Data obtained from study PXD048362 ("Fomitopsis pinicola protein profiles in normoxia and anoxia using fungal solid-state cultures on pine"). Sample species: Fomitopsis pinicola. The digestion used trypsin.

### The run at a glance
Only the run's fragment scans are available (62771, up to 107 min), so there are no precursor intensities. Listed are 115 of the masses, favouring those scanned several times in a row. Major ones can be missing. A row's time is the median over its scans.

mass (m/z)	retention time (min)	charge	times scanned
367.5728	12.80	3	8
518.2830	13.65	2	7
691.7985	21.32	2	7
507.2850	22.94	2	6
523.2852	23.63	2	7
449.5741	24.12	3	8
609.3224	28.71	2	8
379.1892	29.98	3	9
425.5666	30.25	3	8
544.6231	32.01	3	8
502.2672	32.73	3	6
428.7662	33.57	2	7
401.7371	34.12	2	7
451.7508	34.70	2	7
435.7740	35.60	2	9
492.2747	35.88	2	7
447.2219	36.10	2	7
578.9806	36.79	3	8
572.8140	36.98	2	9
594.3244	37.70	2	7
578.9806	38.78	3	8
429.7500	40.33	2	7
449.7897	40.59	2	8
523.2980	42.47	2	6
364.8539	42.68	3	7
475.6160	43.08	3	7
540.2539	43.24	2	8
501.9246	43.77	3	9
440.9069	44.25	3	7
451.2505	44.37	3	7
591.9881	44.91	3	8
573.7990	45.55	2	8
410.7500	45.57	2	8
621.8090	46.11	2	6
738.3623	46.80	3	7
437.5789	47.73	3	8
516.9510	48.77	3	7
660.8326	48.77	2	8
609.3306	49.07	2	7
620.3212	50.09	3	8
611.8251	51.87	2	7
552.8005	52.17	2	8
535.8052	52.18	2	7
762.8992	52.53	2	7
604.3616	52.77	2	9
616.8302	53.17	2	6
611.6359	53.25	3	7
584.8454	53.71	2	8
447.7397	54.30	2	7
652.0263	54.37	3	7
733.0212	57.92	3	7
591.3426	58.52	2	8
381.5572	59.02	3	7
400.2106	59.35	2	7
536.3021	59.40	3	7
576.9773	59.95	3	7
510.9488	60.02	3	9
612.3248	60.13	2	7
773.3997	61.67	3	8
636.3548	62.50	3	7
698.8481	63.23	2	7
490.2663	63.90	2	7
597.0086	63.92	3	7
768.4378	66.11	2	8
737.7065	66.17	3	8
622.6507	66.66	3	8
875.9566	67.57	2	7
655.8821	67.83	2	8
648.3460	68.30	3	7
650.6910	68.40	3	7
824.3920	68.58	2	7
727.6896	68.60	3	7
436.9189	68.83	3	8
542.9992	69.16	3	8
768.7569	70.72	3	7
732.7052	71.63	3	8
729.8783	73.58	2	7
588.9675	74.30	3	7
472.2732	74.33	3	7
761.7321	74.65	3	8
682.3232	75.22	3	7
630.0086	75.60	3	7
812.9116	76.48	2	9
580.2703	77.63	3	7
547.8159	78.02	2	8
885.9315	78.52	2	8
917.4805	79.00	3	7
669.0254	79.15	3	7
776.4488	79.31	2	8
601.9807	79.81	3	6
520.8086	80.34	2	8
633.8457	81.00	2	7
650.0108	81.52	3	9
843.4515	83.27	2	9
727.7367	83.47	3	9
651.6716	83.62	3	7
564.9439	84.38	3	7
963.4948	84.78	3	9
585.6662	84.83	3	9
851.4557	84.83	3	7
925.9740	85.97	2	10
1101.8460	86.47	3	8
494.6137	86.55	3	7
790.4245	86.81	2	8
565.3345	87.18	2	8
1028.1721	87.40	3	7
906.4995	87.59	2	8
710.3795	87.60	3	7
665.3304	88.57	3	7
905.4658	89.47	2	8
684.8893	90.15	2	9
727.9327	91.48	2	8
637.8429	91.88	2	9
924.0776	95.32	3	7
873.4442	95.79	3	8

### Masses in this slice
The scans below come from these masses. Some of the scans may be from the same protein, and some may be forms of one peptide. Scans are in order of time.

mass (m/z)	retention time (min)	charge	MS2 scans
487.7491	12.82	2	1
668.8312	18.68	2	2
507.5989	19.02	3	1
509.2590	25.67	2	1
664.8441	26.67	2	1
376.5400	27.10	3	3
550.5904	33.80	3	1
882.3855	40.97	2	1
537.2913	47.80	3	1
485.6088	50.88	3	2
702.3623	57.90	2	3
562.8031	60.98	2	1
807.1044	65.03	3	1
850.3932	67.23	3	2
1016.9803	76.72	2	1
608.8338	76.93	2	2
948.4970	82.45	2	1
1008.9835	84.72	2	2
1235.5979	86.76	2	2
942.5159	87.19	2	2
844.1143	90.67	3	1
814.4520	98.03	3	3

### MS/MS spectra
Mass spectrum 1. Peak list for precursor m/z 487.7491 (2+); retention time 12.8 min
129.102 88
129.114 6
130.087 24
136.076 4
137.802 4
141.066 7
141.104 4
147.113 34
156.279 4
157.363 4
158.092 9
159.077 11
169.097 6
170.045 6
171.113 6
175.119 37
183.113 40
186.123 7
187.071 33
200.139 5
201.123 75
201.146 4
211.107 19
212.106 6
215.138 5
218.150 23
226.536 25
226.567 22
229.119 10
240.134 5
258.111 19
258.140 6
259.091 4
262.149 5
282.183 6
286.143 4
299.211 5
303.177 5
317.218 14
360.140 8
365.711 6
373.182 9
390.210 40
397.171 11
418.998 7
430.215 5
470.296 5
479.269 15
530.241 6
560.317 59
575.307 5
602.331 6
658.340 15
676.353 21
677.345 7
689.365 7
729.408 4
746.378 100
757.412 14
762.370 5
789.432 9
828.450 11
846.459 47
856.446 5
Ranked matches:
1) EVGEAVSQR [0.99]
From: VWFA domain-containing protein (FOMPIDRAFT_1021480, S8FVH9, Fomitopsis schrenkii)
Peak assignments: {"129.11": "Imm-R", "158.09": "y1-17", "175.12": "y1", "201.12": "a2", "211.11": "b2-18", "229.12": "b2", "258.11": "int. GEA", "286.14": "b3", "303.18": "y2", "373.18": "y3-17", "390.21": "y3", "397.17": "b4-18", "560.32": "y5", "689.37": "y6", "746.38": "y7"}
Another precursor seems to contribute: KGITEEVAK/2 at m/z 487.78, with y1 147.11, b2 186.12, y2 218.15, y3 317.22, y5 575.31, b6 658.34, y6 676.35, b7 757.41, y7 789.43, b8 828.45, y8 846.46

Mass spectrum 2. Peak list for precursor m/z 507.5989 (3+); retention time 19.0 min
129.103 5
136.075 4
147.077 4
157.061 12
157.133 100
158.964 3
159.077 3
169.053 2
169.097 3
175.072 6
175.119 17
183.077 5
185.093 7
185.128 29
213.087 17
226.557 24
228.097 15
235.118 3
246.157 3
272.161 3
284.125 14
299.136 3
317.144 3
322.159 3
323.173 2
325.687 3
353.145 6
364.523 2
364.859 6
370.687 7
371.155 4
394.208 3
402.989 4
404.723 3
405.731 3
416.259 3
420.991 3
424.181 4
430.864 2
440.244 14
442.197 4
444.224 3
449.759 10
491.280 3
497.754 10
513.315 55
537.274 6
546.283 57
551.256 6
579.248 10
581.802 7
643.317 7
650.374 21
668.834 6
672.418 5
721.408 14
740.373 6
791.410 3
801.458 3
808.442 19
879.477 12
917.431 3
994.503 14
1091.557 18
Ranked matches:
1) AISSAPDASAHPAVAR [0.99]
From: Translation elongation factor EF1B beta/delta subunit guanine nucleotide exchange domain-containing protein (FOMPIDRAFT_1024476, S8E160, Fomitopsis schrenkii)
Peak assignments: {"147.08": "int. SS-28", "157.06": "int. SS-18", "157.13": "a2", "159.08": "int. SA", "169.10": "int. AP", "175.07": "int. SS", "175.12": "y1", "185.09": "int. PD-28", "185.13": "b2", "213.09": "int. PD", "235.12": "int. HP", "246.16": "y2", "272.16": "b3", "284.13": "int. APD", "325.69": "y6^2", "371.16": "int. SAPD", "404.72": "y8^2", "416.26": "y4", "440.24": "y9^2", "497.75": "y10^2", "513.32": "y5", "537.27": "y11-18^2", "546.28": "y11^2", "579.25": "int. PDASAH", "581.80": "y12^2", "650.37": "y6", "668.83": "y14^2", "721.41": "y7", "791.41": "y8-17", "808.44": "y8", "879.48": "y9", "994.50": "y10", "1091.56": "y11"}

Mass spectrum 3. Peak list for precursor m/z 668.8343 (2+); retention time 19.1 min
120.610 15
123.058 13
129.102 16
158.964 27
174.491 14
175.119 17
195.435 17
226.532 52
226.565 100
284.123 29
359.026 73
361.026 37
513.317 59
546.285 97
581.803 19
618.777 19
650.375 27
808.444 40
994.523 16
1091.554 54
Compared with scan 2, this peptide measures about 184.12 Da lighter. Shared peaks include that scan's y1, y5, y6, y8, y11, y11^2 and y12^2.
Ranked matches:
1) SSAPDASAHPAVAR [0.99]
From: Translation elongation factor EF1B beta/delta subunit guanine nucleotide exchange domain-containing protein (FOMPIDRAFT_1024476, S8E160, Fomitopsis schrenkii)
Peak assignments: {"175.12": "y1", "284.12": "int. APD", "513.32": "y5", "546.29": "y11^2", "581.80": "y12^2", "650.38": "y6", "808.44": "y8", "1091.55": "y11"}

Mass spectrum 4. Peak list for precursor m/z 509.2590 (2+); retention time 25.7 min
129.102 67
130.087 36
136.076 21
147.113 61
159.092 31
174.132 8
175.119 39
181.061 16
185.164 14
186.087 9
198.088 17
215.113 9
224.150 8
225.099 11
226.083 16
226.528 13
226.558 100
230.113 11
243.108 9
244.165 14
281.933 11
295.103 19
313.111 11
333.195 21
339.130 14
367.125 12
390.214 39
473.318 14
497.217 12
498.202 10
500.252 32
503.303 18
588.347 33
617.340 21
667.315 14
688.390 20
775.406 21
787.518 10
Ranked matches:
1) QNSANIGWK [0.99]
From: Major facilitator superfamily (MFS) profile domain-containing protein (FOMPIDRAFT_1049619, S8E7C6, Fomitopsis schrenkii)
Peak assignments: {"129.10": "y1-18", "130.09": "y1-17", "147.11": "y1", "159.09": "Imm-W", "186.09": "int. AN", "215.11": "a2", "225.10": "b2-18", "226.08": "b2-17", "243.11": "b2", "313.11": "b3-17", "333.20": "y2", "390.21": "y3", "497.22": "b5-18", "498.20": "b5-17", "500.25": "precursor-18^2", "503.30": "y4", "617.34": "y5", "667.32": "b7-18", "688.39": "y6", "775.41": "y7"}

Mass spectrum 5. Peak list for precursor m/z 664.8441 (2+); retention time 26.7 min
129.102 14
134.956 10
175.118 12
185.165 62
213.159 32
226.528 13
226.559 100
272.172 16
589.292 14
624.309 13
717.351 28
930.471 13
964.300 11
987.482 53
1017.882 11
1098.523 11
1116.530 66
Ranked matches:
1) VIEGGGVQADEVR [0.99]
From: Major facilitator superfamily (MFS) profile domain-containing protein (FOMPIDRAFT_1049619, S8E7C6, Fomitopsis schrenkii)
Peak assignments: {"175.12": "y1", "185.17": "a2", "213.16": "b2", "589.29": "y5", "717.35": "y6", "987.48": "y10", "1098.52": "y11-18", "1116.53": "y11"}

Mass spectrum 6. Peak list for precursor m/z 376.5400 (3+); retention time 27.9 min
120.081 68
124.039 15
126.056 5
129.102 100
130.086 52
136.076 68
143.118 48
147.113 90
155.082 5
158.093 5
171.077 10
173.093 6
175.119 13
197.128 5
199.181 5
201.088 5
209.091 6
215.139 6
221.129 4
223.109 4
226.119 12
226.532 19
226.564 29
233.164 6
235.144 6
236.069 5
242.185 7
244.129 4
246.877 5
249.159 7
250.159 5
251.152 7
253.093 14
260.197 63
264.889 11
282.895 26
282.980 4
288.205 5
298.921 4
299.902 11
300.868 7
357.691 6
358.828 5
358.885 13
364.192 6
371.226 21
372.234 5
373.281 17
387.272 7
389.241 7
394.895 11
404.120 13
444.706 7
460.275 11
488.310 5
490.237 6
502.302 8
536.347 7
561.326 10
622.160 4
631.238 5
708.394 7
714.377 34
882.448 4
Ranked matches:
1) GIDKPDDVLR [0.90]
From: Zn(2)-C6 fungal-type domain-containing protein (FOMPIDRAFT_1048652, S8E8Z9, Fomitopsis schrenkii)
Peak assignments: {"143.12": "a2", "158.09": "y1-17", "175.12": "y1", "288.21": "y2", "357.69": "y6^2", "387.27": "y3", "502.30": "y4", "714.38": "y6"}

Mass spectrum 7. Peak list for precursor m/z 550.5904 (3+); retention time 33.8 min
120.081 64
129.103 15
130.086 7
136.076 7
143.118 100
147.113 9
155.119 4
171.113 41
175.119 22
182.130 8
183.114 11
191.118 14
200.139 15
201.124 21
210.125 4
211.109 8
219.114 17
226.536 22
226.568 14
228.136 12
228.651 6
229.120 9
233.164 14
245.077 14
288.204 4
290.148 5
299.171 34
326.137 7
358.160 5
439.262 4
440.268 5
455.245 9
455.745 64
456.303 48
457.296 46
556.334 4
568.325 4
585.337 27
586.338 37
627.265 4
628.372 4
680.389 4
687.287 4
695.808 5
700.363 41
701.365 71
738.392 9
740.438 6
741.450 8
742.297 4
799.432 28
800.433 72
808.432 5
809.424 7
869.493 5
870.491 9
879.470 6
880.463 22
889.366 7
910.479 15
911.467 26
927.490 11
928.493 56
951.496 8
Ranked matches:
1) LFSNGNKFDSSYDR [0.50]
From: peptidylprolyl isomerase (FOMPIDRAFT_1027828, S8G2N4, Fomitopsis schrenkii), if the peptide is right
Peak assignments: {"120.08": "Imm-F", "136.08": "Imm-Y", "175.12": "y1", "233.16": "a2", "290.15": "y2", "627.27": "y5", "742.30": "y6", "889.37": "y7"}
Another precursor seems to contribute: AVQVDEPALR/2 at m/z 549.30, with b2 171.11, y2 288.20, b3 299.17, y5 585.34, y6 700.36, y7 799.43, y8 927.49

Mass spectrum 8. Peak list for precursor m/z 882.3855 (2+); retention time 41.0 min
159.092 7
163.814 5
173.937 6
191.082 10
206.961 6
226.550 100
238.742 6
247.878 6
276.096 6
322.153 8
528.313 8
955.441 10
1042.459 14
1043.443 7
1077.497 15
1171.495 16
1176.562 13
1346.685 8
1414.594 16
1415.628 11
Ranked matches:
1) YWGSVESGNYSGTNSR [0.90]
From: NAD-binding protein (FOMPIDRAFT_78996, S8DTM9, Fomitopsis schrenkii)
Peak assignments: {"159.09": "Imm-W", "322.15": "a2", "955.44": "y9", "1042.46": "y10", "1171.50": "y11", "1414.59": "y14"}

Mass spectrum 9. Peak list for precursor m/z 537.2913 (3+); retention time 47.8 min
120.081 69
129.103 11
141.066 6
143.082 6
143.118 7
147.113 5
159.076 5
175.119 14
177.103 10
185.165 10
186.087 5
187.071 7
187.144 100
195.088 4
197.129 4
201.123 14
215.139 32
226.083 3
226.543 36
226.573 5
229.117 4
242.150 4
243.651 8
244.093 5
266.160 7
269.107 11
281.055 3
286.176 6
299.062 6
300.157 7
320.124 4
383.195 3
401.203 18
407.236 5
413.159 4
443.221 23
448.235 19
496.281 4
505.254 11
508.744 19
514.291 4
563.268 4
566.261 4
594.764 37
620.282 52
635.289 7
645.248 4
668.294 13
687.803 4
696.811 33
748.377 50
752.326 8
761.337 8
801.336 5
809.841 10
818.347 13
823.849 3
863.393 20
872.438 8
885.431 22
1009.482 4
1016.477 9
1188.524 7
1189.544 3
Ranked matches: no peptide assigned

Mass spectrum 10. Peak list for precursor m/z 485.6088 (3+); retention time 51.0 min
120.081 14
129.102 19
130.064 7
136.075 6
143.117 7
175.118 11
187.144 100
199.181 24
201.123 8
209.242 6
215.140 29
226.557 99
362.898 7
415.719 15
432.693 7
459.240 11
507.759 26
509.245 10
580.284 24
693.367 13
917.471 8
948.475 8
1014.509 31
Ranked matches:
1) TLIIPSHLAYGNR [0.99]
From: peptidylprolyl isomerase (FOMPIDRAFT_1027828, S8G2N4, Fomitopsis schrenkii)
Peak assignments: {"136.08": "Imm-Y", "175.12": "y1", "187.14": "a2", "215.14": "b2", "415.72": "y7^2", "459.24": "y8^2", "507.76": "y9^2", "509.25": "y4", "580.28": "y5", "693.37": "y6", "917.47": "y8", "1014.51": "y9"}

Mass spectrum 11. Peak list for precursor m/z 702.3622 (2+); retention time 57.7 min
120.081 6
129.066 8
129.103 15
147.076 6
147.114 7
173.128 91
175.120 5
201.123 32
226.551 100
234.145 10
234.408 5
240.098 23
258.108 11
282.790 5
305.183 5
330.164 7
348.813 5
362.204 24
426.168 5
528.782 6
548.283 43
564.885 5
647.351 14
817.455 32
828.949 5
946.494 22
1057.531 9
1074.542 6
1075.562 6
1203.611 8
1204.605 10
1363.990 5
Ranked matches:
1) SIEQEGLVWGASK [0.99]
From: Translation elongation factor EF1B beta/delta subunit guanine nucleotide exchange domain-containing protein (FOMPIDRAFT_1024476, S8E160, Fomitopsis schrenkii)
Peak assignments: {"129.07": "int. GA", "129.10": "y1-18", "147.11": "y1", "173.13": "a2", "201.12": "b2", "234.15": "y2", "240.10": "int. EQ-18", "258.11": "int. EQ", "305.18": "y3", "330.16": "b3", "362.20": "y4", "528.78": "y10-18^2", "548.28": "y5", "647.35": "y6", "817.46": "y8", "946.49": "y9", "1057.53": "y10-17", "1074.54": "y10", "1203.61": "y11", "1204.61": "y11 M+1"}

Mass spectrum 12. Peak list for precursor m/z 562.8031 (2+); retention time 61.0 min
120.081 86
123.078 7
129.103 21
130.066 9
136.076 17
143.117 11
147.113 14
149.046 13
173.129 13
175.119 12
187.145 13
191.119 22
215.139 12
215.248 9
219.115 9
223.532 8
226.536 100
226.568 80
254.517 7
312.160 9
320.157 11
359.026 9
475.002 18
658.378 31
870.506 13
Ranked matches:
1) FATFPDVVTK [0.70]
From: Zn(2)-C6 fungal-type domain-containing protein (FOMPIDRAFT_1048652, S8E8Z9, Fomitopsis schrenkii), if the peptide is right
Peak assignments: {"120.08": "Imm-F", "129.10": "y1-18", "147.11": "y1", "191.12": "a2", "219.12": "b2", "320.16": "b3", "658.38": "y6"}

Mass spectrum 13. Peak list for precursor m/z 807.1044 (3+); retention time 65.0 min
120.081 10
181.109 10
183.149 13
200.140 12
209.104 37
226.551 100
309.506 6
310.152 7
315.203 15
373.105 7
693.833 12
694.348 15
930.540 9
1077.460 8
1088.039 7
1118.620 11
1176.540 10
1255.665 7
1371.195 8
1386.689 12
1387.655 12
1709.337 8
Ranked matches:
1) HATVGDLPIFIHTSGTGVISTPAK [0.90]
From: NAD-binding protein (FOMPIDRAFT_78996, S8DTM9, Fomitopsis schrenkii)
Peak assignments: {"120.08": "Imm-F", "181.11": "a2", "200.14": "y2-18", "209.10": "b2", "310.15": "b3", "315.20": "y3", "694.35": "b7", "930.54": "y10", "1118.62": "y12", "1255.67": "y13"}

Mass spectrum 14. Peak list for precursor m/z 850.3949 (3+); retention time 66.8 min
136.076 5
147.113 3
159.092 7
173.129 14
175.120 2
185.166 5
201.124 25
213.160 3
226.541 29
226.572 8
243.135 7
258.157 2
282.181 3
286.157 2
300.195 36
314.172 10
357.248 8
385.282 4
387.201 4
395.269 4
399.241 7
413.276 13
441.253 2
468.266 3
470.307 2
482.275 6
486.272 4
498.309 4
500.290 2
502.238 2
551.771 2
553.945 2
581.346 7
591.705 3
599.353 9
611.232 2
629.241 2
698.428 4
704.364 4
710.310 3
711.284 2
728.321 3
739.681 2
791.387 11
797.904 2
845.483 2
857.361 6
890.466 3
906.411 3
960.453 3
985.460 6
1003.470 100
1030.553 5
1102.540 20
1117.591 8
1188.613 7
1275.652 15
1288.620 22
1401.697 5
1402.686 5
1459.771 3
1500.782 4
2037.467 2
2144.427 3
Ranked matches: no reliable match
Several fragments fit a peptide of similar m/z: TVVIWVPDSGNGTVEK/2 at m/z 850.95, with y1 147.11, b2 201.12, b4 413.28, b5 599.35, b6 698.43, y8 791.39, y9 906.41, y10 1003.47, y11 1102.54, y12 1288.62, y13 1401.70

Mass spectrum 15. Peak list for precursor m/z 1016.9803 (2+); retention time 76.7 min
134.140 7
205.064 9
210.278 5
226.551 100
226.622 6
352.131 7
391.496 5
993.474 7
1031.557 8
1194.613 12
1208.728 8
Ranked matches:
1) GM[Oxidation]FASDTIYSDLNVDQIK [0.60]
From: NAD-binding protein (FOMPIDRAFT_78996, S8DTM9, Fomitopsis schrenkii), if the peptide is right
Peak assignments: {"205.06": "b2", "352.13": "b3", "1031.56": "y9", "1194.61": "y10"}

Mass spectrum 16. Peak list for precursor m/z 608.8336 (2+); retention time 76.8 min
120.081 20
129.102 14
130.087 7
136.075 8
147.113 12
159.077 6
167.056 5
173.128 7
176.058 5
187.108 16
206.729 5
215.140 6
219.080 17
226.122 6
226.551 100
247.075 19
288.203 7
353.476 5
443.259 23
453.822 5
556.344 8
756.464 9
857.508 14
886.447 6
Ranked matches:
1) DMITSILPQAK [0.99]
From: NAD-binding protein (FOMPIDRAFT_78996, S8DTM9, Fomitopsis schrenkii)
Peak assignments: {"129.10": "y1-18", "130.09": "y1-17", "147.11": "y1", "219.08": "a2", "247.08": "b2", "443.26": "y4", "556.34": "y5", "756.46": "y7", "857.51": "y8"}

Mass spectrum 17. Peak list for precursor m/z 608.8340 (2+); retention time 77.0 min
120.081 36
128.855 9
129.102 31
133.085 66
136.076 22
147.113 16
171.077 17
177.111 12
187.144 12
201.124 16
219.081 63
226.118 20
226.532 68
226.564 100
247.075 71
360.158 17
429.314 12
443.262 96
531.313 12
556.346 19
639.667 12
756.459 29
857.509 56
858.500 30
Same precursor as scan 16 and at about the same time. The peaks in common include that scan's b2, y1, y4, y5, y7 and y8.
Ranked matches:
1) DMITSILPQAK [0.99]
From: NAD-binding protein (FOMPIDRAFT_78996, S8DTM9, Fomitopsis schrenkii)
Peak assignments: {"129.10": "y1-18", "147.11": "y1", "201.12": "y2-17", "219.08": "a2", "226.12": "int. PQ", "247.08": "b2", "360.16": "b3", "443.26": "y4", "556.35": "y5", "756.46": "y7", "857.51": "y8"}

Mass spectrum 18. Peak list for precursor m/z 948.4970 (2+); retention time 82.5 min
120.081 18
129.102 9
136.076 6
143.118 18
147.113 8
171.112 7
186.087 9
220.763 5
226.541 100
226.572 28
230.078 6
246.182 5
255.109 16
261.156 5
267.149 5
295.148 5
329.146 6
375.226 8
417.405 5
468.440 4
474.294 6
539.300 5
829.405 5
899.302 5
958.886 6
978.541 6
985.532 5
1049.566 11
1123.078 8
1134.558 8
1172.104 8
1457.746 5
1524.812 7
Ranked matches:
1) NASVFGTAVATTPFSLAGGK [0.90]
From: VWFA domain-containing protein (FOMPIDRAFT_1021480, S8FVH9, Fomitopsis schrenkii)
Peak assignments: {"120.08": "Imm-F", "129.10": "y1-18", "147.11": "y1", "186.09": "b2", "255.11": "b3-18", "261.16": "y3", "978.54": "y10", "1049.57": "y11", "1524.81": "y16"}

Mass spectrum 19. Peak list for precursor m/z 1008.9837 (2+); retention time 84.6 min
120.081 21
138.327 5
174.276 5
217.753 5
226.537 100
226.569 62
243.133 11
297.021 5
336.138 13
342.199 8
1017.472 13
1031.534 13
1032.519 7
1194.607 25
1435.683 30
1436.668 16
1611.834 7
Ranked matches:
1) GMFASDTIYSDLNVDQIK [0.60]
From: NAD-binding protein (FOMPIDRAFT_78996, S8DTM9, Fomitopsis schrenkii), if the peptide is right
Peak assignments: {"120.08": "Imm-F", "336.14": "b3", "1031.53": "y9", "1194.61": "y10"}

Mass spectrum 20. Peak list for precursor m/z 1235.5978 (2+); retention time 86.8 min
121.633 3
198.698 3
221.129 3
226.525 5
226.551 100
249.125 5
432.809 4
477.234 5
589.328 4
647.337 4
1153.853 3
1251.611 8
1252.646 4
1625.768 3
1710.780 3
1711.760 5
Ranked matches:
1) TFVELGLGGTDEPTTFTDEELAK [0.90]
From: NAD-binding protein (FOMPIDRAFT_78996, S8DTM9, Fomitopsis schrenkii)
Peak assignments: {"221.13": "a2", "249.13": "b2", "477.23": "b4", "589.33": "y5", "647.34": "b6", "1251.61": "y11", "1710.78": "y16"}

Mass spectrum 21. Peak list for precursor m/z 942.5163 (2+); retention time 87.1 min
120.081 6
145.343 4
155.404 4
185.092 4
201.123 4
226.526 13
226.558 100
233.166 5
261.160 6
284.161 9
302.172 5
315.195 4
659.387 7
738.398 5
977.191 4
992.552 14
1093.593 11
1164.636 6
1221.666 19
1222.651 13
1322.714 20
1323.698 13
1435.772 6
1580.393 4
Ranked matches:
1) TSIFITGATGYIGGSVLAR [0.85]
From: NAD-binding protein (FOMPIDRAFT_78996, S8DTM9, Fomitopsis schrenkii)
Peak assignments: {"120.08": "Imm-F", "284.16": "b3-18", "302.17": "b3", "659.39": "y7", "992.55": "y10", "1093.59": "y11", "1164.64": "y12", "1221.67": "y13", "1322.71": "y14", "1435.77": "y15"}

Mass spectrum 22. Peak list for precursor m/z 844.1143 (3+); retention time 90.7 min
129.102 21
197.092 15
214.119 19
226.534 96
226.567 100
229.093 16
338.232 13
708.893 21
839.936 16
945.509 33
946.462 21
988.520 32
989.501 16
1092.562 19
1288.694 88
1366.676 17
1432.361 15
Ranked matches:
1) VNNNLSPLFDKPVDDITFNVLR [0.90]
From: Zn(2)-C6 fungal-type domain-containing protein (FOMPIDRAFT_1048652, S8E8Z9, Fomitopsis schrenkii)
Peak assignments: {"197.09": "b2-17", "214.12": "b2", "708.89": "y12^2", "839.94": "y14^2", "988.52": "y17^2", "1092.56": "y9", "1288.69": "y11"}

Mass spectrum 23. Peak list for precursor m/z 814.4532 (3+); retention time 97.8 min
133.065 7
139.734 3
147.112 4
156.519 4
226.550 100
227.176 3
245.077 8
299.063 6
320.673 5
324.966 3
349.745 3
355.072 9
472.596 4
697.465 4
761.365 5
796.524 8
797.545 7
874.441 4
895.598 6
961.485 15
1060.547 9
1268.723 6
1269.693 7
Ranked matches:
1) KLQITLVVEDELVSLDELQEK [0.90]
From: Translation elongation factor EF1B beta/delta subunit guanine nucleotide exchange domain-containing protein (FOMPIDRAFT_1024476, S8E160, Fomitopsis schrenkii)
Peak assignments: {"147.11": "y1", "697.47": "b6", "761.37": "y6", "796.52": "b7", "874.44": "y7", "895.60": "b8", "961.49": "y8", "1060.55": "y9", "1268.72": "b11"}

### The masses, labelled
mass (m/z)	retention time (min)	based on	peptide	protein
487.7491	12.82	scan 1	EVGEAVSQR	VWFA domain-containing protein (S8FVH9)
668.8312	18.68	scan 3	SSAPDASAHPAVAR	Translation elongation factor EF1B beta/delta subunit guanine nucleotide exchange domain-containing protein (S8E160)
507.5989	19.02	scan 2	AISSAPDASAHPAVAR	Translation elongation factor EF1B beta/delta subunit guanine nucleotide exchange domain-containing protein (S8E160)
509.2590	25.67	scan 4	QNSANIGWK	Major facilitator superfamily (MFS) profile domain-containing protein (S8E7C6)
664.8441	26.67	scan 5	VIEGGGVQADEVR	Major facilitator superfamily (MFS) profile domain-containing protein (S8E7C6)
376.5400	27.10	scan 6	GIDKPDDVLR	Zn(2)-C6 fungal-type domain-containing protein (S8E8Z9)
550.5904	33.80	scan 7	LFSNGNKFDSSYDR (only a guess)	peptidylprolyl isomerase (S8G2N4), if the peptide is right
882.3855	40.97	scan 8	YWGSVESGNYSGTNSR	NAD-binding protein (S8DTM9)
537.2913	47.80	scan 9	no label	-
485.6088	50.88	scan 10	TLIIPSHLAYGNR	peptidylprolyl isomerase (S8G2N4)
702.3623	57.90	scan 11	SIEQEGLVWGASK	Translation elongation factor EF1B beta/delta subunit guanine nucleotide exchange domain-containing protein (S8E160)
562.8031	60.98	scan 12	FATFPDVVTK (uncertain)	Zn(2)-C6 fungal-type domain-containing protein (S8E8Z9), if the peptide is right
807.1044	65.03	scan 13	HATVGDLPIFIHTSGTGVISTPAK	NAD-binding protein (S8DTM9)
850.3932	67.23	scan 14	no label	-
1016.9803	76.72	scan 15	GM[Oxidation]FASDTIYSDLNVDQIK (uncertain)	NAD-binding protein (S8DTM9), if the peptide is right
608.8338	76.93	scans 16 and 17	DMITSILPQAK	NAD-binding protein (S8DTM9)
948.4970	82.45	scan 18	NASVFGTAVATTPFSLAGGK	VWFA domain-containing protein (S8FVH9)
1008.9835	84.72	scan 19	GMFASDTIYSDLNVDQIK (uncertain)	NAD-binding protein (S8DTM9), if the peptide is right
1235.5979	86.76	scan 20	TFVELGLGGTDEPTTFTDEELAK	NAD-binding protein (S8DTM9)
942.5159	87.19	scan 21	TSIFITGATGYIGGSVLAR	NAD-binding protein (S8DTM9)
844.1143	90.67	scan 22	VNNNLSPLFDKPVDDITFNVLR	Zn(2)-C6 fungal-type domain-containing protein (S8E8Z9)
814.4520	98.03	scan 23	KLQITLVVEDELVSLDELQEK	Translation elongation factor EF1B beta/delta subunit guanine nucleotide exchange domain-containing protein (S8E160)

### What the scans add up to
- Scans 1 and 18: 2 peptides of VWFA domain-containing protein (FOMPIDRAFT_1021480, S8FVH9, Fomitopsis schrenkii). These scans cover residues 255-263 and 393-412 of its 468 residues.
- Scans 2, 3, 11 and 23: 4 peptides of Translation elongation factor EF1B beta/delta subunit guanine nucleotide exchange domain-containing protein (FOMPIDRAFT_1024476, S8E160, Fomitopsis schrenkii). These scans cover residues 33-48, 150-162 and 172-192 of its 211 residues.
- Scans 4 and 5: 2 peptides of Major facilitator superfamily (MFS) profile domain-containing protein (FOMPIDRAFT_1049619, S8E7C6, Fomitopsis schrenkii). These scans cover residues 266-274 and 495-507 of its 540 residues.
- Scans 6 and 22: 2 peptides of Zn(2)-C6 fungal-type domain-containing protein (FOMPIDRAFT_1048652, S8E8Z9, Fomitopsis schrenkii). These scans cover residues 613-634 and 683-692 of its 921 residues. Scan 12 may belong here too.
- Scans 8, 13, 16, 17, 20 and 21: 5 peptides of NAD-binding protein (FOMPIDRAFT_78996, S8DTM9, Fomitopsis schrenkii). These scans cover residues 6-24, 100-123, 272-310 and 329-339 of its 356 residues. Scans 15 and 19 may belong here too.